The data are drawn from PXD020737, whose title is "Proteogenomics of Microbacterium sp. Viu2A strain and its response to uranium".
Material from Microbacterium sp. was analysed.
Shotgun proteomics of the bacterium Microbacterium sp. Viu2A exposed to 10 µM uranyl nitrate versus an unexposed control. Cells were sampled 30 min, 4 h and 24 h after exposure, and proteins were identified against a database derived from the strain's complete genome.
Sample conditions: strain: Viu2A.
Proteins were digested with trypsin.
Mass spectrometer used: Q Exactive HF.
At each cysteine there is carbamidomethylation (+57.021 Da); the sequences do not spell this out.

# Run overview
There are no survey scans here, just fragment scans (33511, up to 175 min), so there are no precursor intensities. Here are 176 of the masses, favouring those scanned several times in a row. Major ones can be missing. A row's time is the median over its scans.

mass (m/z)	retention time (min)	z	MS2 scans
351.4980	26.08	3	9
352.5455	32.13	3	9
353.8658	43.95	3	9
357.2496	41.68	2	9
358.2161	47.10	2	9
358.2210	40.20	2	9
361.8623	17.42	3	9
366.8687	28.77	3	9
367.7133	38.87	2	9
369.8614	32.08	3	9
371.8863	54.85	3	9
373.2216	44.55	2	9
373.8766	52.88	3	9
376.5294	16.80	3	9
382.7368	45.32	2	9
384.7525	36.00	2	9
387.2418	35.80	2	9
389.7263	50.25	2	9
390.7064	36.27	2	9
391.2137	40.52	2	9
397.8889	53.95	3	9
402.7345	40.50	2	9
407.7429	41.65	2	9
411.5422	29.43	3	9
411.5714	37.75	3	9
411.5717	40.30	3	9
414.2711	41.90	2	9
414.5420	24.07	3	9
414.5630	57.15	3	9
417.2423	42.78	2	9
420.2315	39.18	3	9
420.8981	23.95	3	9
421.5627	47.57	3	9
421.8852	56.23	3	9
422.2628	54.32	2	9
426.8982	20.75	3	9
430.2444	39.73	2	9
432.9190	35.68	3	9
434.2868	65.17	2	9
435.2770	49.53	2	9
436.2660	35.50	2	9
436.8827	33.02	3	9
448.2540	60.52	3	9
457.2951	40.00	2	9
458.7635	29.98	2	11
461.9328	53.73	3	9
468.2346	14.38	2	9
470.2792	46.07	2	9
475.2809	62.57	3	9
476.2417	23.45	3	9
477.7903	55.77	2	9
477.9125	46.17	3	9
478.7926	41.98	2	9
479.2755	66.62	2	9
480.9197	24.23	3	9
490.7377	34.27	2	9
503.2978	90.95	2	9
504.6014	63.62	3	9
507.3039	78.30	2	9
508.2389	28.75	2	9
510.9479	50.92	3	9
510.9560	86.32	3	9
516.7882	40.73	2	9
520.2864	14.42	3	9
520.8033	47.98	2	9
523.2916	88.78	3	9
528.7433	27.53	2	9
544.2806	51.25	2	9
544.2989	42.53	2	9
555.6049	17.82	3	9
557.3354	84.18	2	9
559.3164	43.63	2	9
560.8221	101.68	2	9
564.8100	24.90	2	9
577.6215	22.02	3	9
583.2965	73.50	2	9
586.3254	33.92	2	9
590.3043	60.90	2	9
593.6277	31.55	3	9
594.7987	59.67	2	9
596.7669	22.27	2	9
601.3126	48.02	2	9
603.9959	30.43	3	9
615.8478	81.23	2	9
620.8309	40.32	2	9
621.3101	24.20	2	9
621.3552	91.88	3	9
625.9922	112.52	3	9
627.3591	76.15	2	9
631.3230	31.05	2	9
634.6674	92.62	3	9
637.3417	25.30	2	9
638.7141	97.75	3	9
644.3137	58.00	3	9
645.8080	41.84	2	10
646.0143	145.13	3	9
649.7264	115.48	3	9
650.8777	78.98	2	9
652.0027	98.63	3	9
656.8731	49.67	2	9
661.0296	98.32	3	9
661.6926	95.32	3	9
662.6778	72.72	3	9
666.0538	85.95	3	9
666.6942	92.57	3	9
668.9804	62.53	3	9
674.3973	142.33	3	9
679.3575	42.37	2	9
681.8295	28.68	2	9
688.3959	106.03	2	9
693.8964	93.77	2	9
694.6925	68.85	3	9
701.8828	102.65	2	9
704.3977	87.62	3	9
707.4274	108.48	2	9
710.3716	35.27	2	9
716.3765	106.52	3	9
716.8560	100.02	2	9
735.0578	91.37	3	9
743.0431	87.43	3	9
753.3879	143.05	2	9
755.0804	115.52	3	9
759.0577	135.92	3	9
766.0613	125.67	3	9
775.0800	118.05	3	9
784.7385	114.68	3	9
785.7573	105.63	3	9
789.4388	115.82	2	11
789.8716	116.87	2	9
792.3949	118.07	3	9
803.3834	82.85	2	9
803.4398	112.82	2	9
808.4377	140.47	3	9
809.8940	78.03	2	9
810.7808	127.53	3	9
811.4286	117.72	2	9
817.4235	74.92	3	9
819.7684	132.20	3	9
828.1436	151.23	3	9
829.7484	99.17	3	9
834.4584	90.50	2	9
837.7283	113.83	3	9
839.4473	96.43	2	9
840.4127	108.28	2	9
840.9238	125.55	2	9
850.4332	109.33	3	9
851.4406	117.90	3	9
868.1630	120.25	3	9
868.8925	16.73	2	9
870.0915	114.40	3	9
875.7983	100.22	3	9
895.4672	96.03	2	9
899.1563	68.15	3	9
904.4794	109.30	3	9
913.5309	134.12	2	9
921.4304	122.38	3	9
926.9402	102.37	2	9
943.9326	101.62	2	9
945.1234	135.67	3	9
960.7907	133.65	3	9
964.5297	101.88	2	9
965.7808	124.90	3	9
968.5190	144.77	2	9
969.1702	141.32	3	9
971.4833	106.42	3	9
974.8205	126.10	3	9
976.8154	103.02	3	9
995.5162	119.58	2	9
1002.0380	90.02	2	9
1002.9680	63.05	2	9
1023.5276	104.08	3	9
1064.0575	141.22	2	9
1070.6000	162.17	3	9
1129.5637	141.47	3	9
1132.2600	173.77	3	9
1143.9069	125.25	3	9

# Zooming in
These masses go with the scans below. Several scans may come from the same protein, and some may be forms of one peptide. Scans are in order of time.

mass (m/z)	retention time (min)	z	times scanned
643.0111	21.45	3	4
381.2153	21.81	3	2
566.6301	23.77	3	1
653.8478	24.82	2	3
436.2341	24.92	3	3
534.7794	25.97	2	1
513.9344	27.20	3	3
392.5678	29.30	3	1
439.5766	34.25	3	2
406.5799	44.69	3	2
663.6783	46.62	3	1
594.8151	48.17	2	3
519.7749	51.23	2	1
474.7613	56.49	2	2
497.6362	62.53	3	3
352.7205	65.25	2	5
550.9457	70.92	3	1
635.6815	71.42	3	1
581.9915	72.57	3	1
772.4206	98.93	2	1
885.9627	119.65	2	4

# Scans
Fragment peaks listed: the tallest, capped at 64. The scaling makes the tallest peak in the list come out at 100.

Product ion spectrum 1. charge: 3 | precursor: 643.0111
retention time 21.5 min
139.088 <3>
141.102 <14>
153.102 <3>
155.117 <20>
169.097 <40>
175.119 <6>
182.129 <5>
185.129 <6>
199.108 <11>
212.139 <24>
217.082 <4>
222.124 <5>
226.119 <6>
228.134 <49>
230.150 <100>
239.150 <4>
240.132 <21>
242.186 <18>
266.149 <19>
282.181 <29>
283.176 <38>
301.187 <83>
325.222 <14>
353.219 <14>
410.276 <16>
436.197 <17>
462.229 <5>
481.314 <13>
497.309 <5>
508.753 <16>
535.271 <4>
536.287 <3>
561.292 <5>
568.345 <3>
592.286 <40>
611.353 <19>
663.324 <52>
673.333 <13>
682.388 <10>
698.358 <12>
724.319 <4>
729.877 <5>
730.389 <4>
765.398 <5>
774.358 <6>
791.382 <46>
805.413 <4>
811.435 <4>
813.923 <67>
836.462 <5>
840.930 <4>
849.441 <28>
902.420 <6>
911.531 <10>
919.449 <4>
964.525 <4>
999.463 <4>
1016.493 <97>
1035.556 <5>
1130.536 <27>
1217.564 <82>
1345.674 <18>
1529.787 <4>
Peptide candidates:
1. TKAPALKSNPQQAGVCTR, probability 0.99
From: Small ribosomal subunit protein uS12 (rpsL, A0A147F007, Microbacterium testaceum)
Annotation: 175.119 = y1, 436.197 = y3, 592.286 = y5, 663.324 = y6, 791.382 = y7, 919.449 = y8, 1016.493 = y9, 508.753 = y9^2+, 1130.536 = y10, 1217.564 = y11, 1345.674 = y12, 673.333 = y12^2+, 729.877 = y13^2+, 1529.787 = y14, 765.398 = y14^2+, 813.923 = y15^2+, 849.441 = y16^2+, 230.150 = b2, 301.187 = b3, 911.531 = b9, 774.358 = y7-NH3, 902.420 = y8-NH3, 999.463 = y9-NH3, 805.413 = y15-NH3^2+, 840.930 = y16-NH3^2+, 212.139 = b2-H2O, 283.176 = b3-H2O, 141.102 = int. AP-CO, 169.097 = int. AP, 185.129 = int. AL, 226.119 = int. PQ, 228.134 = int. AGV, 240.132 = int. APA, 242.186 = int. LK, 282.181 = int. PAL, 353.219 = int. APAL, 410.276 = int. PALK, 497.309 = int. PALKS, 611.353 = int. PALKSN

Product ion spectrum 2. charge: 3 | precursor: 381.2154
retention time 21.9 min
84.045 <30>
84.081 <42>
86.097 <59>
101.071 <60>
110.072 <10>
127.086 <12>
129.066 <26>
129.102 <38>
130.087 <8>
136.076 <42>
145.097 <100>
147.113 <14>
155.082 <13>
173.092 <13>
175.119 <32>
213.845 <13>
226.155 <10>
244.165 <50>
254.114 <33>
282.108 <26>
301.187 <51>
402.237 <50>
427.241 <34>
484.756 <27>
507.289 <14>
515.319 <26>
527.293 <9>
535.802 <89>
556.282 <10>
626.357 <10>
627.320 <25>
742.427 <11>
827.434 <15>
Peptide candidates:
1. AGDRVQLTGPK, probability 0.99
From: tRNA (Adenine-N1)-methyltransferase (NMQ05_09180, A0ACD4BB60, Microbacterium maritypicum)
Annotation: 147.113 = y1, 244.165 = y2, 301.187 = y3, 402.237 = y4, 515.319 = y5, 507.289 = y9^2+, 535.802 = y10^2+, 129.066 = b2, 627.320 = b6, 129.102 = y1-H2O, 130.087 = y1-NH3, 226.155 = y2-H2O, 626.357 = y6-NH3, 527.293 = y10-NH3^2+, 101.071 = a2, 127.086 = int. GP-CO, 155.082 = int. GP, 84.045 = immonium Q-NH3, 84.081 = immonium K-NH3, 86.097 = immonium L/I

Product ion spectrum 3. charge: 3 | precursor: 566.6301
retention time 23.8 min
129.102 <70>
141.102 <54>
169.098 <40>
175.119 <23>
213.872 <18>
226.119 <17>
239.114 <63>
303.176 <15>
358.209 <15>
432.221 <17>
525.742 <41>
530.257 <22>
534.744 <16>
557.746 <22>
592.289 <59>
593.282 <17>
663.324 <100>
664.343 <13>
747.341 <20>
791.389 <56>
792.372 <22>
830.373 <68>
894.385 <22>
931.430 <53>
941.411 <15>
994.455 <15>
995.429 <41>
Compared with scan 1, this peptide measures about 229.14 Da lighter. Recurring here: scan 1's y1, y5, y6 and y7.
Peptide candidates:
1. APALKSNPQQAGVCTR, probability 0.90
From: Small ribosomal subunit protein uS12 (rpsL, A0A147F007, Microbacterium testaceum)
Annotation: 175.119 = y1, 592.289 = y5, 663.324 = y6, 791.389 = y7, 169.098 = b2, 141.102 = a2
Probable second peptide in the scan: HTM[Oxidation]WEEGAR, 2+, precursor 566.75. Ions: 239.114 = b2, 303.176 = y3, 432.221 = y4, 747.341 = y6, 894.385 = y7, 995.429 = y8

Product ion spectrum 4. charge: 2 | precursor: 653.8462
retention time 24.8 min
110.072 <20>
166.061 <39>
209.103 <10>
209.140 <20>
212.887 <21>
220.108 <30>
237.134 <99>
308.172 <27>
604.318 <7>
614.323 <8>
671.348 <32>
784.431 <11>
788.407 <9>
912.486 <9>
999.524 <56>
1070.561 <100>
Peptide candidates:
1. VHASQLGPGEGVR, probability 0.99
From: Imidazolonepropionase (hutI, A0AAD3X1T7, Microbacterium maritypicum)
Annotation: 614.323 = y6, 671.348 = y7, 784.431 = y8, 912.486 = y9, 999.524 = y10, 1070.561 = y11, 604.318 = y12^2+, 237.134 = b2, 308.172 = b3, 209.140 = a2, 209.103 = int. HA, 110.072 = immonium H

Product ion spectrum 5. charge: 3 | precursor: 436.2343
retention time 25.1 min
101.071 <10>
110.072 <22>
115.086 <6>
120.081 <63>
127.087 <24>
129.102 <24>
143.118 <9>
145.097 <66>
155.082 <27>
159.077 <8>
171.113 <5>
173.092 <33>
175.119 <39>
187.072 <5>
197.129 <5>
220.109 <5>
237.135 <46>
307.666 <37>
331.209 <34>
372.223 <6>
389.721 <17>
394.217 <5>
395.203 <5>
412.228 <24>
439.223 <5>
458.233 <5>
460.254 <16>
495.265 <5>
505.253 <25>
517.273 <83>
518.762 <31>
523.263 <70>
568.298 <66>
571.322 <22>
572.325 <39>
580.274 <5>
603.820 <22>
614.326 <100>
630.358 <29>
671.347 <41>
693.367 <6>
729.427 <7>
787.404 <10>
Same neutral mass as scan 4, in a different charge state and at about the same time. Shared peaks include scan 4's b2, y6 and y7.
Peptide candidates:
1. VHASQLGPGEGVR, probability 0.99
From: Imidazolonepropionase (hutI, A0AAD3X1T7, Microbacterium maritypicum)
Annotation: 175.119 = y1, 331.209 = y3, 460.254 = y4, 517.273 = y5, 614.326 = y6, 307.666 = y6^2+, 671.347 = y7, 237.135 = b2, 395.203 = b4, 523.263 = b5, 693.367 = b7, 505.253 = b5-H2O, 495.265 = a5, 127.087 = int. GP-CO, 143.118 = int. LG-CO, 155.082 = int. GP, 159.077 = int. AS, 171.113 = int. LG, 187.072 = int. GE, 101.071 = immonium Q, 110.072 = immonium H

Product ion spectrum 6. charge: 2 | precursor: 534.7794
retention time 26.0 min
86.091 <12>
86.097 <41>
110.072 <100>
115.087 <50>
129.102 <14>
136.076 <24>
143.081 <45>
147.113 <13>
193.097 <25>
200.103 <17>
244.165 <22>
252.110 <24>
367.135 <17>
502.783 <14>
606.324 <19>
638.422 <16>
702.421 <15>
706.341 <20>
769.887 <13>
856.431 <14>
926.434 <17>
Peptide candidates:
1. HNDPIVM[Oxidation]VK, probability 0.90
From: Flavodoxin-dependent (E)-4-hydroxy-3-methylbut-2-enyl-diphosphate synthase (ispG, A0ACD4B218, Microbacterium maritypicum)
Annotation: 147.113 = y1, 702.421 = y6, 252.110 = b2, 367.135 = b3, 129.102 = y1-H2O, 638.422 = y6-CH4SO, 502.783 = precursor-CH4SO^2+, 86.097 = immonium L/I, 110.072 = immonium H

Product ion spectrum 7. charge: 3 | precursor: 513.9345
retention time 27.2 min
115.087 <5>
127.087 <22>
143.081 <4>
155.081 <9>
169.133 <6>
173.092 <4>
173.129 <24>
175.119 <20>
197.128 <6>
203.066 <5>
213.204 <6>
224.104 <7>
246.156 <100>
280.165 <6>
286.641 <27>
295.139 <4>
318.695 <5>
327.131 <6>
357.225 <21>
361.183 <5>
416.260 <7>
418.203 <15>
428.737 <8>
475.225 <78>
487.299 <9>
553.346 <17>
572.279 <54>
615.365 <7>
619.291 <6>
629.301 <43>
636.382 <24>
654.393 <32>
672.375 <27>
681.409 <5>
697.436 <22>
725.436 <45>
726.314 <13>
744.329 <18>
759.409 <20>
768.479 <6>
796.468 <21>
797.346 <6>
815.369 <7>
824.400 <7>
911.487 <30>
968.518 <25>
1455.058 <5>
Peptide candidates:
1. SIRPVTAADGPGGDAR, probability 0.99
From: FAD-dependent oxidoreductase (MLI01_15730, A0A4Y4B4L3, Microbacterium maritypicum)
Annotation: 175.119 = y1, 246.156 = y2, 361.183 = y3, 418.203 = y4, 475.225 = y5, 572.279 = y6, 286.641 = y6^2+, 629.301 = y7, 744.329 = y8, 815.369 = y9, 357.225 = b3, 553.346 = b5, 654.393 = b6, 725.436 = b7, 796.468 = b8, 911.487 = b9, 968.518 = b10, 726.314 = y8-H2O, 636.382 = b6-H2O, 318.695 = b6-H2O^2+, 173.129 = a2, 697.436 = a7, 115.087 = int. AA-CO, 127.087 = int. GP-CO, 143.081 = int. AA, 155.081 = int. GP, 169.133 = int. PV-CO, 173.092 = int. TA, 197.128 = int. PV, 327.131 = int. DGPG

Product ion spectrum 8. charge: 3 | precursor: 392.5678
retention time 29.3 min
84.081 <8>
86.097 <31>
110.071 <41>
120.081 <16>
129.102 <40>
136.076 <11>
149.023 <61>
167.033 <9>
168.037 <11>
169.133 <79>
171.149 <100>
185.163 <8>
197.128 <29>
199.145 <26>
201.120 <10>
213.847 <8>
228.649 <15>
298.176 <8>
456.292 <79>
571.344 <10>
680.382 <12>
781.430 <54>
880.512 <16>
Peptide candidates:
1. VVPVTSHPLAR, probability 0.90
Annotation: 456.292 = y4, 228.649 = y4^2+, 680.382 = y6, 781.430 = y7, 199.145 = b2, 171.149 = a2, 169.133 = int. VP-CO, 197.128 = int. VP, 298.176 = int. PVT, 86.097 = immonium L/I, 110.071 = immonium H

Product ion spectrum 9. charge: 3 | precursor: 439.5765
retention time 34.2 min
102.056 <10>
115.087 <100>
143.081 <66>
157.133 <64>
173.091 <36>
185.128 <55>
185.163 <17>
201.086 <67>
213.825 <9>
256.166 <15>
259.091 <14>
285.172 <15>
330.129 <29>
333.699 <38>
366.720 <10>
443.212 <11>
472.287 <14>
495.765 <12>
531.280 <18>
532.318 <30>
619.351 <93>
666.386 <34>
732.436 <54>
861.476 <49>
Peptide candidates:
1. AALAEELSTQRK, probability 0.99
From: Cell division ATP-binding protein FtsE (ftsE, A0A4Y4B7T2, Microbacterium maritypicum)
Annotation: 532.318 = y4, 619.351 = y5, 732.436 = y6, 366.720 = y6^2+, 861.476 = y7, 495.765 = y8^2+, 531.280 = y9^2+, 143.081 = b2, 256.166 = b3, 115.087 = a2, 157.133 = int. AL-CO, 173.091 = int. AE-CO, 185.128 = int. AL, 201.086 = int. AE, 259.091 = int. EE, 330.129 = int. AEE, 443.212 = int. LAEE, 102.056 = immonium E

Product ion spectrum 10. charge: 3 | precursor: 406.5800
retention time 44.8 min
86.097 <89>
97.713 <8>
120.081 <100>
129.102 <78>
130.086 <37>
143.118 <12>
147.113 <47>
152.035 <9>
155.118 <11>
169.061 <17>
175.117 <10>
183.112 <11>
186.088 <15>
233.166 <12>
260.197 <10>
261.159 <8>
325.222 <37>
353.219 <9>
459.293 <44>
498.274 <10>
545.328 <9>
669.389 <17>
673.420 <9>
Peptide candidates:
1. GQIFVKGEVIK, probability 0.99
From: Flavodoxin-dependent (E)-4-hydroxy-3-methylbut-2-enyl-diphosphate synthase (ispG, A0ACD4B218, Microbacterium maritypicum)
Annotation: 147.113 = y1, 260.197 = y2, 545.328 = y5, 673.420 = y6, 186.088 = b2, 129.102 = y1-H2O, 130.086 = y1-NH3, 169.061 = b2-NH3, 233.166 = int. IF-CO, 261.159 = int. IF, 86.097 = immonium L/I, 120.081 = immonium F

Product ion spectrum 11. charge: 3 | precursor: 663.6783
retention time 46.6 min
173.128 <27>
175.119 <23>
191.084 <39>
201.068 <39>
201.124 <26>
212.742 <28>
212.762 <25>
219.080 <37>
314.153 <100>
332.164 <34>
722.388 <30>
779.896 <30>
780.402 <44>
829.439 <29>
Peptide candidates:
1. MSLVDASKNEGVRAEVQR, probability 0.90
From: Acyl-CoA synthetase (F6W70_10425, A0A4Y4B3M0, Microbacterium maritypicum)
Annotation: 175.119 = y1, 722.388 = y13^2+, 779.896 = y14^2+, 829.439 = y15^2+, 219.080 = b2, 332.164 = b3, 201.068 = b2-H2O, 314.153 = b3-H2O, 191.084 = a2, 173.128 = int. SL-CO, 201.124 = int. SL, 780.402 = y14^2+ isotope

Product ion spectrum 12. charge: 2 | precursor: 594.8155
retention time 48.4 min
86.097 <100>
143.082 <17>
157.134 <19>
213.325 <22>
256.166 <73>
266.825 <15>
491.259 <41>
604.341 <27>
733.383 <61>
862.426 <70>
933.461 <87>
Relative to scan 9, this peptide measures about 128.09 Da lighter. Recurring here: scan 9's b2 and b3. Moved by the same mass: scan 9's y5 to 491.259 (y4 here), y6 to 604.341 (y5 here), y7 to 733.383 (y6 here).
Peptide candidates:
1. AALAEELSTQR, probability 0.99
From: Cell division ATP-binding protein FtsE (ftsE, A0A4Y4B7T2, Microbacterium maritypicum)
Annotation: 491.259 = y4, 604.341 = y5, 733.383 = y6, 862.426 = y7, 933.461 = y8, 143.082 = b2, 256.166 = b3, 86.097 = immonium L/I

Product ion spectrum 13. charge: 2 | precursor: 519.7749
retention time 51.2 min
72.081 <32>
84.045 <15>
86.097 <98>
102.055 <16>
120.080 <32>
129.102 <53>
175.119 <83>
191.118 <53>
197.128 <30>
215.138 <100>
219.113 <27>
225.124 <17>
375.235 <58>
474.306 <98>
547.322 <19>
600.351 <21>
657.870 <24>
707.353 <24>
Peptide candidates:
1. AFLCTTVAR, probability 0.99
From: Diaminopimelate decarboxylase (lysA, A0ACD4B2F0, Microbacterium maritypicum)
Annotation: 175.119 = y1, 547.322 = y5, 707.353 = y6, 219.113 = b2, 191.118 = a2, 72.081 = immonium V, 86.097 = immonium L/I, 120.080 = immonium F

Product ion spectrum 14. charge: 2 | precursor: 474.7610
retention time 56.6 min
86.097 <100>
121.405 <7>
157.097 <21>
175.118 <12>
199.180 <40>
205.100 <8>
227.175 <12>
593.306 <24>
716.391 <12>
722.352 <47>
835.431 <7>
Peptide candidates:
1. ILEAAFER, probability 0.99
From: Iron-containing redox enzyme family protein (MLI01_27830, A0A4Y4B7X9, Microbacterium maritypicum)
Annotation: 175.118 = y1, 593.306 = y5, 722.352 = y6, 835.431 = y7, 227.175 = b2, 199.180 = a2, 86.097 = immonium L/I

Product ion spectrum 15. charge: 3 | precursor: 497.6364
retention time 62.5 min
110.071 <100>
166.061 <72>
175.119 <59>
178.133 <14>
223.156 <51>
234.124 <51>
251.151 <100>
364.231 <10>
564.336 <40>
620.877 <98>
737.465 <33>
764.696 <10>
Peptide candidates:
1. IHLAYRPGVPLVR, probability 0.90
From: Imidazolonepropionase (hutI, A0AAD3X1T7, Microbacterium maritypicum)
Annotation: 175.119 = y1, 737.465 = y7, 564.336 = y10^2+, 620.877 = y11^2+, 251.151 = b2, 364.231 = b3, 223.156 = a2, 110.071 = immonium H

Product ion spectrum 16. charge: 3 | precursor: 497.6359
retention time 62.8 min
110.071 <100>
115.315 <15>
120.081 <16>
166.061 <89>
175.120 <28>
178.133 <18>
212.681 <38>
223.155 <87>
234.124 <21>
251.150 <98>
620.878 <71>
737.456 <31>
The same precursor as scan 15 and at about the same time. The peaks in common include that scan's b2, y1, y7 and y11^2+.
Peptide candidates:
1. IHLAYRPGVPLVR, probability 0.90
From: Imidazolonepropionase (hutI, A0AAD3X1T7, Microbacterium maritypicum)
Annotation: 175.120 = y1, 737.456 = y7, 620.878 = y11^2+, 251.150 = b2, 223.155 = a2, 110.071 = immonium H

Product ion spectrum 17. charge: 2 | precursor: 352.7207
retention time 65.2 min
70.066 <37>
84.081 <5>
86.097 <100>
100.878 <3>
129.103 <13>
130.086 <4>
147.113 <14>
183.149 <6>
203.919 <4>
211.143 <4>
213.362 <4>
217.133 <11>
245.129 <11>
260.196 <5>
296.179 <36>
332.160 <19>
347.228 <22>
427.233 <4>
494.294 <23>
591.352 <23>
Peptide candidates: unknown

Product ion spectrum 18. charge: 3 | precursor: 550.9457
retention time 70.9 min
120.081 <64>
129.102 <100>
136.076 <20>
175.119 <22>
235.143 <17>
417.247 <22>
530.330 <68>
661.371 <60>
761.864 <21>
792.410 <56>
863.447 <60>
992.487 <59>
Peptide candidates:
1. KSDAEKEAMMLLER, probability 0.99
From: ABC-type polar-amino-acid transporter (gluA, A0A4Y4B3Q7, Microbacterium maritypicum)
Annotation: 175.119 = y1, 417.247 = y3, 530.330 = y4, 661.371 = y5, 792.410 = y6, 863.447 = y7, 992.487 = y8, 761.864 = y13^2+

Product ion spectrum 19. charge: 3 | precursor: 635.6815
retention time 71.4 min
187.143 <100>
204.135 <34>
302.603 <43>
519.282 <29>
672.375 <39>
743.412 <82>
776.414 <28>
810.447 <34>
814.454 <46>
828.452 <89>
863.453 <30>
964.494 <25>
Peptide candidates:
1. TINRLETITSGSISIDGK, probability 0.90
From: ABC-type polar-amino-acid transporter (gluA, A0A4Y4B3Q7, Microbacterium maritypicum)
Annotation: 204.135 = y2, 519.282 = y5, 776.414 = y8, 863.453 = y9, 964.494 = y10, 828.452 = b7, 810.447 = b7-H2O, 187.143 = a2

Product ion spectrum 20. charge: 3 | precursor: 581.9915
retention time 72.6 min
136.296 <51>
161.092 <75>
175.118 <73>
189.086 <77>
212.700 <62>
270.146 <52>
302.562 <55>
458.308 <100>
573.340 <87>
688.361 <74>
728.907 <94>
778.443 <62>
Peptide candidates:
1. STVIVRGETIDDVLAR, probability 0.90
From: Diaminopimelate decarboxylase (lysA, A0ACD4B2F0, Microbacterium maritypicum)
Annotation: 175.118 = y1, 458.308 = y4, 573.340 = y5, 688.361 = y6, 728.907 = y13^2+, 778.443 = y14^2+, 189.086 = b2, 270.146 = b3-H2O, 161.092 = a2

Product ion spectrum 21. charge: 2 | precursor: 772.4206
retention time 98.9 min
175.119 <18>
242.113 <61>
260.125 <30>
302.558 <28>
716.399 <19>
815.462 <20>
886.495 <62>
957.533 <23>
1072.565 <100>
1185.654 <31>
Peptide candidates:
1. TGTVLDAAVLIEGER, probability 0.99
From: Imidazolonepropionase (hutI, A0AAD3X1T7, Microbacterium maritypicum)
Annotation: 175.119 = y1, 716.399 = y6, 815.462 = y7, 886.495 = y8, 957.533 = y9, 1072.565 = y10, 1185.654 = y11, 260.125 = b3, 242.113 = b3-H2O

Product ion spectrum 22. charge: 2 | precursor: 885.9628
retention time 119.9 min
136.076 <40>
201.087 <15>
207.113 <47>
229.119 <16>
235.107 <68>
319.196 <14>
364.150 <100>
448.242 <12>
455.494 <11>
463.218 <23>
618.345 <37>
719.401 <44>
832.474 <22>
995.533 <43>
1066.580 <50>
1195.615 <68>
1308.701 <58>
Peptide candidates:
1. YAEVIEAYLTGLETAK, probability 0.99
From: Transaldolase (tal, A0ACD4BAX5, Microbacterium maritypicum)
Annotation: 319.196 = y3, 448.242 = y4, 618.345 = y6, 719.401 = y7, 832.474 = y8, 995.533 = y9, 1066.580 = y10, 1195.615 = y11, 1308.701 = y12, 235.107 = b2, 364.150 = b3, 463.218 = b4, 207.113 = a2, 201.087 = int. AE, 229.119 = int. EV, 136.076 = immonium Y

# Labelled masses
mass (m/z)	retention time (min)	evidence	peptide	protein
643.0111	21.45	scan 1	TKAPALKSNPQQAGVCTR	rpsL
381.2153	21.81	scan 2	AGDRVQLTGPK	tRNA (Adenine-N1)-methyltransferase (A0ACD4BB60)
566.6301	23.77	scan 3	APALKSNPQQAGVCTR	rpsL
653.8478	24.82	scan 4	VHASQLGPGEGVR	hutI
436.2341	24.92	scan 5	VHASQLGPGEGVR	hutI
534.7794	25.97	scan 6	HNDPIVM[Oxidation]VK	ispG
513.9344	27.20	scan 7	SIRPVTAADGPGGDAR	FAD-dependent oxidoreductase (A0A4Y4B4L3)
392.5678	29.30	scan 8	VVPVTSHPLAR	-
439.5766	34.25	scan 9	AALAEELSTQRK	ftsE
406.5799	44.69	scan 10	GQIFVKGEVIK	ispG
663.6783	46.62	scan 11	MSLVDASKNEGVRAEVQR	Acyl-CoA synthetase (A0A4Y4B3M0)
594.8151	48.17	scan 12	AALAEELSTQR	ftsE
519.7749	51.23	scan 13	AFLCTTVAR	lysA
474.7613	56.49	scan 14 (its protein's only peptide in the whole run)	ILEAAFER	Iron-containing redox enzyme family protein (A0A4Y4B7X9) (rests on one peptide)
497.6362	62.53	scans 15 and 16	IHLAYRPGVPLVR	hutI
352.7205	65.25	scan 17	unlabelled	-
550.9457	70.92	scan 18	KSDAEKEAMMLLER	gluA
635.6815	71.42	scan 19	TINRLETITSGSISIDGK	gluA
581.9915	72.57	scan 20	STVIVRGETIDDVLAR	lysA
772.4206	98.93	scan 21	TGTVLDAAVLIEGER	hutI
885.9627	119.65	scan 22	YAEVIEAYLTGLETAK	tal

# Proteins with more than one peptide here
- Scans 1 and 3: 2 peptides of Small ribosomal subunit protein uS12 (rpsL, A0A147F007, Microbacterium testaceum). These scans cover residues 19-36 of its 122 residues.
- Scans 4, 5, 15, 16 and 21: 3 peptides of Imidazolonepropionase (hutI, A0AAD3X1T7, Microbacterium maritypicum). These scans cover residues 22-36, 224-236 and 365-377 of its 387 residues.
- Scans 6 and 10: 2 peptides of Flavodoxin-dependent (E)-4-hydroxy-3-methylbut-2-enyl-diphosphate synthase (ispG, A0ACD4B218, Microbacterium maritypicum). These scans cover residues 192-200 and 337-347 of its 383 residues.
- Scans 9 and 12: 2 peptides of Cell division ATP-binding protein FtsE (ftsE, A0A4Y4B7T2, Microbacterium maritypicum). These scans cover residues 266-277 of its 364 residues.
- Scans 13 and 20: 2 peptides of Diaminopimelate decarboxylase (lysA, A0ACD4B2F0, Microbacterium maritypicum). These scans cover residues 95-103 and 443-458 of its 472 residues.
- Scans 18 and 19: 2 peptides of ABC-type polar-amino-acid transporter (gluA, A0A4Y4B3Q7, Microbacterium maritypicum). These scans cover residues 53-70 and 117-130 of its 249 residues.